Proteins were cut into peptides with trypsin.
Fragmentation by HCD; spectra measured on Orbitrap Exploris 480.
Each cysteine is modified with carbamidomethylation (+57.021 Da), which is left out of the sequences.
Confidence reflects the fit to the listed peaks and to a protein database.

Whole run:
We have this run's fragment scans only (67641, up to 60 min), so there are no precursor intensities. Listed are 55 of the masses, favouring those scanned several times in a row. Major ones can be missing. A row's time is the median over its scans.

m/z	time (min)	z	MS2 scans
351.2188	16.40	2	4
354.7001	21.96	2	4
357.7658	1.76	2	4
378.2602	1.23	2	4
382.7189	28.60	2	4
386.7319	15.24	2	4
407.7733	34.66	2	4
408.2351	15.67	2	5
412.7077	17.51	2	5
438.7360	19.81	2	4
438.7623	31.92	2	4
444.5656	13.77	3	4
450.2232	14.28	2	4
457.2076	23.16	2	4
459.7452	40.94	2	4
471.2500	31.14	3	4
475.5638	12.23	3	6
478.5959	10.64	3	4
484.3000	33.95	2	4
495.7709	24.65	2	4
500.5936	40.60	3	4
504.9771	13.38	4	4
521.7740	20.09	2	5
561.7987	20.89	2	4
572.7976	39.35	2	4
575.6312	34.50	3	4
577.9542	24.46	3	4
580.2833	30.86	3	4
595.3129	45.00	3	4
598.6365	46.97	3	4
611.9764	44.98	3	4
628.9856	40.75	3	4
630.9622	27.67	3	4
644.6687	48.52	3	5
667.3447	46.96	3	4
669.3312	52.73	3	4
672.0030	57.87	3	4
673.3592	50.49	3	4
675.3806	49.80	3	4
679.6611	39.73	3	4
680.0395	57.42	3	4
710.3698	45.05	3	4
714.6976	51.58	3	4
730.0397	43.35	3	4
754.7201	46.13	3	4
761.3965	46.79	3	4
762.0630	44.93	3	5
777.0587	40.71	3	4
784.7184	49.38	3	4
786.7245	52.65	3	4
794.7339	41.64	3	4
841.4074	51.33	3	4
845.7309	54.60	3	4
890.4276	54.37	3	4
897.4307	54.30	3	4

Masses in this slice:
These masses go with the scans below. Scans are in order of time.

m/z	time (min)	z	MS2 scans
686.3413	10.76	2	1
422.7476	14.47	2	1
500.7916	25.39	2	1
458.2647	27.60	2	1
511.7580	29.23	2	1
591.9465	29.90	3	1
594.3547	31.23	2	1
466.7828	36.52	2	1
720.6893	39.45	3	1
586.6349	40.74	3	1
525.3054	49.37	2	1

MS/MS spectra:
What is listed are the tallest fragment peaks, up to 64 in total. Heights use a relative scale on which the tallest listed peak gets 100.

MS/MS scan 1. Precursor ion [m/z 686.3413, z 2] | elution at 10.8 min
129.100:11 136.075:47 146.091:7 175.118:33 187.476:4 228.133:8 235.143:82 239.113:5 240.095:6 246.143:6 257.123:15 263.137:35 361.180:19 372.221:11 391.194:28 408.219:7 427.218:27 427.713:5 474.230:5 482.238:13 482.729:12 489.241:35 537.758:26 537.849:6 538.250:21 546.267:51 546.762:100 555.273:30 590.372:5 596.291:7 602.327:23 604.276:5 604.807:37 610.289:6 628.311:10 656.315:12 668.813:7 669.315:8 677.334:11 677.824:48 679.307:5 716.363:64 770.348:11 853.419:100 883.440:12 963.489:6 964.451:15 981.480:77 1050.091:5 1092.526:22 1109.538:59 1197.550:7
Peak assignments:
175.118	y_1+ +R
361.180	y_3+ +GE
489.241	y_4+ +Q
602.327	y_5+ +I
716.363	y_6+ +N
853.419	y_7+ +H
427.218	y_7++
981.480	y_8+ +Q
1109.538	y_9+ +Q
555.273	y_9++
604.807	y_10++ +V
263.137	b_2+ +YV
391.194	b_3+ +Q
656.315	b_5+ +QH
770.348	b_6+ +N
883.440	b_7+ +I
1197.550	b_10+ +QGE
963.489	y_8-H2O+
964.451	y_8-NH3+
482.238	y_8-H2O++
482.729	y_8-NH3++
1092.526	y_9-NH3+
546.267	y_9-H2O++
546.762	y_9-NH3++
596.291	y_10-NH3++
235.143	a_2+
677.334	parent-H2O++
677.824	parent-NH3++
228.133	int. VQ
257.123	int. QQ
136.075	imm Y
Assignment: YVQQHNIQGER
Estimated probability: 99%

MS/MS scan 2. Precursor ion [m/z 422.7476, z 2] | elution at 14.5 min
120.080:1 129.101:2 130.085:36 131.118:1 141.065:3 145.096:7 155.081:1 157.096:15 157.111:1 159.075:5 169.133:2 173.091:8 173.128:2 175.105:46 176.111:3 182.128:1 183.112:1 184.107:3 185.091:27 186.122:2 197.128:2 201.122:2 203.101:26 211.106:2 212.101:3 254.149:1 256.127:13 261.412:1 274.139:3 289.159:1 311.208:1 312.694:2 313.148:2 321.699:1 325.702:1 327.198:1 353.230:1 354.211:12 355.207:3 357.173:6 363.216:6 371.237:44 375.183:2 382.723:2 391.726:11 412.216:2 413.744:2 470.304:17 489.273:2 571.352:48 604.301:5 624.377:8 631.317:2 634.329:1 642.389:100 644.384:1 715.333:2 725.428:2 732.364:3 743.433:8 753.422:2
Peak assignments:
371.237	y_3+ +PVR
470.304	y_4+ +V
571.352	y_5+ +T
642.389	y_6+ +A
321.699	y_6++
743.433	y_7+ +T
203.101	b_2+ +TT
274.139	b_3+ +A
375.183	b_4+ +T
354.211	y_3-NH3+
624.377	y_6-H2O+
312.694	y_6-H2O++
725.428	y_7-H2O+
363.216	y_7-H2O++
185.091	b_2-H2O+
256.127	b_3-H2O+
357.173	b_4-H2O+
175.105	a_2+
413.744	parent-H2O++
145.096	int. TA-CO
155.081	int. TA-H2O
169.133	int. VP-CO
173.091	int. TA
173.128	int. TV-CO
183.112	int. TV-H2O
197.128	int. VP
201.122	int. TV
176.111	a_2+ 13C
Assignment: TTATVPVR
Estimated probability: 99%

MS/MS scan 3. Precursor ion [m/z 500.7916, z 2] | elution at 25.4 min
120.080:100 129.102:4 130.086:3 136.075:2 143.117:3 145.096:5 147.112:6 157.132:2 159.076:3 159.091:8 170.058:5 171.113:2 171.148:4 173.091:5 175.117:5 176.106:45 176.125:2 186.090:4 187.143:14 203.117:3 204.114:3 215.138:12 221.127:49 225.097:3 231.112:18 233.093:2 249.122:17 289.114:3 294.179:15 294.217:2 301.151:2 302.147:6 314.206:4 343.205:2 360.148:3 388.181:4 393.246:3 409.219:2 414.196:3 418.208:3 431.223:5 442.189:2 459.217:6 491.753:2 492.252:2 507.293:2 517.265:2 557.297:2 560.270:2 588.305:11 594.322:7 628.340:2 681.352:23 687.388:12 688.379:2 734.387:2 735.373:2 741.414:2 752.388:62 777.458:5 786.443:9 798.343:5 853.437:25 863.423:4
Peak assignments:
175.117	y_1+ +R
418.208	y_4+ +GEG
517.265	y_5+ +V
588.305	y_6+ +A
687.388	y_7+ +V
786.443	y_8+ +V
215.138	b_2+ +TL
314.206	b_3+ +V
187.143	a_2+
Assignment: TLVVAVGEGR
Estimated probability: 65%

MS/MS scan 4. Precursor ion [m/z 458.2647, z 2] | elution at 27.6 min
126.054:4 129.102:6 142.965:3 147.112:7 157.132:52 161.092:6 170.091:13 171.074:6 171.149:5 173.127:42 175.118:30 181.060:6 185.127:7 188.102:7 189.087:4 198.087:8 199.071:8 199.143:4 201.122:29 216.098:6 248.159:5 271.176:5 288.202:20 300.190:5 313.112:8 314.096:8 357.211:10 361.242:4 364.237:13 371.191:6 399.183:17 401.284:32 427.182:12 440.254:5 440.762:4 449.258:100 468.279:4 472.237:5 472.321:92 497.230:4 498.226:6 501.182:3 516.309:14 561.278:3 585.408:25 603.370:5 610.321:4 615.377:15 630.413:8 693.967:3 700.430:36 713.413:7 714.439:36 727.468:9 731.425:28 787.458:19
Peak assignments:
175.118	y_1+ +R
288.202	y_2+ +L
401.284	y_3+ +I
472.321	y_4+ +A
585.408	y_5+ +I
700.430	y_6+ +D
787.458	y_7+ +S
216.098	b_2+ +QS
271.176	y_2-NH3+
198.087	b_2-H2O+
199.071	b_2-NH3+
313.112	b_3-H2O+
314.096	b_3-NH3+
427.182	b_4-NH3+
497.230	b_5-H2O+
610.321	b_6-H2O+
188.102	a_2+
449.258	parent-H2O++
157.132	int. IA-CO
185.127	int. IA
Assignment: QSDIAILR
Estimated probability: 99%

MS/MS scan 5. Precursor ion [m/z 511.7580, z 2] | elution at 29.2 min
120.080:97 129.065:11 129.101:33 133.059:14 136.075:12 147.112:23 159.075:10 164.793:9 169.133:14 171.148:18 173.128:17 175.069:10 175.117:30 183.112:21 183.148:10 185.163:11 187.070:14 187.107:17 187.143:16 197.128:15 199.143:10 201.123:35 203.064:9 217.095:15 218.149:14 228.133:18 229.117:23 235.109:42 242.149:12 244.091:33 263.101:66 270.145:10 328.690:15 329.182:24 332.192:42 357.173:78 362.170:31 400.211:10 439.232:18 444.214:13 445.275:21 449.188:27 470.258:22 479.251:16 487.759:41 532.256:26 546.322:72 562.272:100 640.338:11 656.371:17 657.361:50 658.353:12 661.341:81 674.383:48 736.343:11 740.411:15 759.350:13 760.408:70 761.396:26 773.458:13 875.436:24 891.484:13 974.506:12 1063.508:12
Peak assignments:
175.117	y_1+ +R
449.188	y_3+ +CN
562.272	y_4+ +I
661.341	y_5+ +V
760.408	y_6+ +V
875.436	y_7+ +D
263.101	b_2+ +FD
362.170	b_3+ +V
235.109	a_2+
120.080	imm F
Assignment: FDVVICNR
Estimated probability: 99%
Probably mixed in: IDQLSSDVQTLNAK/3 at m/z 511.27, with y_1+ 147.112, y_2+ 218.149, b_2+ 229.117, y_3+ 332.192, b_3+ 357.173, y_4+ 445.275, b_4+ 470.258, y_5+ 546.322, y_6+ 674.383, b_7+ 759.350

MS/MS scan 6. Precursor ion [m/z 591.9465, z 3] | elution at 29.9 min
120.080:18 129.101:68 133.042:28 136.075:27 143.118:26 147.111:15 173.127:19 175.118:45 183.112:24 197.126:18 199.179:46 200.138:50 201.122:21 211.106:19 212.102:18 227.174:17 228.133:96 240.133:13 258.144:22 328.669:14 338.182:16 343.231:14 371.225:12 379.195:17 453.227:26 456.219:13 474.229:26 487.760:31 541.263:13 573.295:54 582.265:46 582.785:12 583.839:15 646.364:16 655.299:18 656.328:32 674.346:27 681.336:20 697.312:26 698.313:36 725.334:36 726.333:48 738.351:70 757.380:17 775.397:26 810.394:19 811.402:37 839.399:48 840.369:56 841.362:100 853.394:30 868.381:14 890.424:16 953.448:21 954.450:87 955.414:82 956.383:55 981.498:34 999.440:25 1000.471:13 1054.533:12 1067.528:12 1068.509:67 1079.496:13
Peak assignments:
175.118	y_1+ +R
453.227	y_3+ +MF
582.265	y_4+ +E
681.336	y_5+ +V
738.351	y_6+ +G
839.399	y_7+ +T
999.440	y_8+ +C
474.229	b_4+
573.295	b_5+ +V
674.346	b_6+ +T
775.397	b_7+ +T
456.219	b_4-H2O+
656.328	b_6-H2O+
328.669	b_6-H2O++
757.380	b_7-H2O+
379.195	b_7-H2O++
240.133	int. TGV-H2O
258.144	int. TGV
120.080	imm F
133.042	imm C(cam)
Assignment: RDTTVTTCTGVEMFR
Estimated probability: 99%

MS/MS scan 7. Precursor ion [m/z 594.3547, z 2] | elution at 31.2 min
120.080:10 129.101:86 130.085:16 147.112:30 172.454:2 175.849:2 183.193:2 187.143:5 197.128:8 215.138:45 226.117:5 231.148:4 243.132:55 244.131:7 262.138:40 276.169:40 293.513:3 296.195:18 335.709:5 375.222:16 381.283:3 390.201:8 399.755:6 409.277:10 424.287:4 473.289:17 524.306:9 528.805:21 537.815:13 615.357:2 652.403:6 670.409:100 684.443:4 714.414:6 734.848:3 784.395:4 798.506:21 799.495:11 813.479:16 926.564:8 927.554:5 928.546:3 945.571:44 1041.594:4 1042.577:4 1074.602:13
Peak assignments:
147.112	y_1+ +K
262.138	y_2+ +D
375.222	y_3+ +I
670.409	y_6+ +PVV
335.709	y_6++
798.506	y_7+ +K
399.755	y_7++
945.571	y_8+ +F
473.289	y_8++
1074.602	y_9+ +E
537.815	y_9++
243.132	b_2+ +IE
390.201	b_3+ +F
714.414	b_6+ +KPV
813.479	b_7+ +V
926.564	b_8+ +I
1041.594	b_9+ +D
129.101	y_1-H2O+
130.085	y_1-NH3+
244.131	y_2-H2O+
652.403	y_6-H2O+
927.554	y_8-H2O+
928.546	y_8-NH3+
528.805	y_9-H2O++
215.138	a_2+
197.128	int. PV
276.169	int. FK
296.195	int. PVV
409.277	int. PVVI
424.287	int. KPVV
524.306	int. PVVID
120.080	imm F
Assignment: IEFKPVVIDK
Estimated probability: 99%

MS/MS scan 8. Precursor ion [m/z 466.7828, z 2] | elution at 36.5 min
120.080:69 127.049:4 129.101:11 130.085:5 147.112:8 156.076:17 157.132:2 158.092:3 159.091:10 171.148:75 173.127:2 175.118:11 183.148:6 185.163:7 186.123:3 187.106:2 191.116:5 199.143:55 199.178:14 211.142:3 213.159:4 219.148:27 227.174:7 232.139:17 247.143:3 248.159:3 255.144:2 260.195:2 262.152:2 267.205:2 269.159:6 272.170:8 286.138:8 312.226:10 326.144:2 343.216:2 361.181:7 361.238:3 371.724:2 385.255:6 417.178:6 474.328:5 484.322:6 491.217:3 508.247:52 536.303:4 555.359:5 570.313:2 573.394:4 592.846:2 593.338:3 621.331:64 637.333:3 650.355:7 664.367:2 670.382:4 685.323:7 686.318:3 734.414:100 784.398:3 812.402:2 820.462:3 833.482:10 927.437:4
Peak assignments:
175.118	y_1+ +R
232.139	y_2+ +G
361.181	y_3+ +E
508.247	y_4+ +F
621.331	y_5+ +L
734.414	y_6+ +I
833.482	y_7+ +V
199.143	b_2+ +VV
312.226	b_3+ +I
158.092	y_1-NH3+
491.217	y_4-NH3+
171.148	a_2+
185.163	int. VI-CO
199.178	int. IL-CO
213.159	int. VI
227.174	int. IL
120.080	imm F
Assignment: VVILFEGR
Estimated probability: 99%

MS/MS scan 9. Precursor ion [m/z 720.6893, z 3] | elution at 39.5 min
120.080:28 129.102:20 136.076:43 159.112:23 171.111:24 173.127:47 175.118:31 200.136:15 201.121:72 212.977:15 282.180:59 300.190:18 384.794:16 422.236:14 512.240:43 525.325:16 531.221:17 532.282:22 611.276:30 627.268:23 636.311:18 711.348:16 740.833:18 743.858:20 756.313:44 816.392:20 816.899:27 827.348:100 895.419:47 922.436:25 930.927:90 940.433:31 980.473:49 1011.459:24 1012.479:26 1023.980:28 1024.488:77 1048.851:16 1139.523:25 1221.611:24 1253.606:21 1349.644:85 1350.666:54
Peak assignments:
175.118	y_1+ +R
512.240	y_4+ +YSS
627.268	y_5+ +D
756.313	y_6+ +E
827.348	y_7+ +A
940.433	y_8+ +L
1011.459	y_9+ +A
1139.523	y_10+ +Q
1349.644	y_12+ +PL
743.858	y_13++ +H
895.419	y_16++ +STD
930.927	y_17++ +A
980.473	y_18++ +V
1023.980	y_19++ +S
201.121	b_2+ +LS
300.190	b_3+ +V
922.436	y_8-H2O+
282.180	b_3-H2O+
816.392	b_16-NH3++
173.127	a_2+
171.111	int. VA
136.076	imm Y
816.899	b_16-NH3++ 13C
Assignment: LSVASTDHPLQALAEDYSSR
Estimated probability: 99%

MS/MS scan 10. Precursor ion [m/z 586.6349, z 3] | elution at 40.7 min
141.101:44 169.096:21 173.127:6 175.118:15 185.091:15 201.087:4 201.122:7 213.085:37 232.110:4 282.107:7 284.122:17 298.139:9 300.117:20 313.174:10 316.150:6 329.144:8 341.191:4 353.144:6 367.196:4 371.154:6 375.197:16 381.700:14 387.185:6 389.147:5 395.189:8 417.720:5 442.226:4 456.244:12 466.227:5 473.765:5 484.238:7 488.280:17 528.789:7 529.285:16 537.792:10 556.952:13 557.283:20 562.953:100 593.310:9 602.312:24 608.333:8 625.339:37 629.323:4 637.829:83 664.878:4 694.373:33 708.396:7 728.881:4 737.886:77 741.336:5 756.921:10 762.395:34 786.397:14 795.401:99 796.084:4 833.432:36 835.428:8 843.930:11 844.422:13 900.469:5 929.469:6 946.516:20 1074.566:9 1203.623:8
Peak assignments:
175.118	y_1+ +R
375.197	y_3+ +AE
488.280	y_4+ +L
625.339	y_5+ +H
313.174	y_5++
762.395	y_6+ +H
381.700	y_6++
833.432	y_7+ +A
946.516	y_8+ +I
473.765	y_8++
1074.566	y_9+ +Q
537.792	y_9++
1203.623	y_10+ +E
602.312	y_10++
637.829	y_11++ +A
694.373	y_12++ +L
737.886	y_13++ +S
795.401	y_14++ +D
843.930	y_15++ +P
562.953	y_15+++
169.096	b_2+ +AP
284.122	b_3+ +D
371.154	b_4+ +S
484.238	b_5+ +L
528.789	y_9-H2O++
593.310	y_10-H2O++
629.323	y_11-NH3++
728.881	y_13-H2O++
786.397	y_14-H2O++
353.144	b_4-H2O+
466.227	b_5-H2O+
141.101	a_2+
456.244	a_5+
173.127	int. SL-CO
185.091	int. PD-CO
201.087	int. AE
201.122	int. SL
213.085	int. PD
282.107	int. PDS-H2O
298.139	int. DSL-H2O
300.117	int. PDS
316.150	int. DSL
329.144	int. AEQ
387.185	int. DSLA
442.226	int. LAEQ
Assignment: APDSLAEQIAHHLAER
Estimated probability: 99%

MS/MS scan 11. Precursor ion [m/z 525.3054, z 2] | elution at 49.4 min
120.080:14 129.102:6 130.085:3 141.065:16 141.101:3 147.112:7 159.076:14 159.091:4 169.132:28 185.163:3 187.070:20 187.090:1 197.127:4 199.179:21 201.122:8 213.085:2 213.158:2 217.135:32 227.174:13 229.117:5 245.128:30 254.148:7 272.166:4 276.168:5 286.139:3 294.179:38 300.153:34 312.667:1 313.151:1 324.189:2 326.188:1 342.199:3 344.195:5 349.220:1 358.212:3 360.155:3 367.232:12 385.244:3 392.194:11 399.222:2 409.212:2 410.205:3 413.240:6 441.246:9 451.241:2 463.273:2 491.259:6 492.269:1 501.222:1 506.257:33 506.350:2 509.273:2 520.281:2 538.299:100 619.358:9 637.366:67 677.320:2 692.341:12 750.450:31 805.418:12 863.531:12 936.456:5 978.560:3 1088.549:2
Peak assignments:
147.112	y_1+ +K
294.179	y_2+ +F
441.246	y_3+ +F
538.299	y_4+ +P
637.366	y_5+ +V
750.450	y_6+ +I
863.531	y_7+ +L
978.560	y_8+ +D
187.070	b_2+ +AD
300.153	b_3+ +L
413.240	b_4+ +I
129.102	y_1-H2O+
130.085	y_1-NH3+
276.168	y_2-H2O+
159.076	a_2+
385.244	a_4+
169.132	int. VP-CO
185.163	int. IV-CO
197.127	int. VP
199.179	int. LI-CO
201.122	int. DL-CO
213.158	int. IV
227.174	int. LI
229.117	int. DL
245.128	int. PF
342.199	int. DLI
344.195	int. VPF
392.194	int. PFF
491.259	int. VPFF
120.080	imm F
Assignment: ADLIVPFFK
Estimated probability: 99%

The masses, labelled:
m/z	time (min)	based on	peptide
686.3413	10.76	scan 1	YVQQHNIQGER
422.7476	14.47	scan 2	TTATVPVR
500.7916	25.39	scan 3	TLVVAVGEGR (uncertain)
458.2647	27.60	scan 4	QSDIAILR
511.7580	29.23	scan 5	FDVVICNR
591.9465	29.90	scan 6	RDTTVTTCTGVEMFR
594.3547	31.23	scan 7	IEFKPVVIDK
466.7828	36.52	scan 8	VVILFEGR
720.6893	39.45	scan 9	LSVASTDHPLQALAEDYSSR
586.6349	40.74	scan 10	APDSLAEQIAHHLAER
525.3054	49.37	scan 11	ADLIVPFFK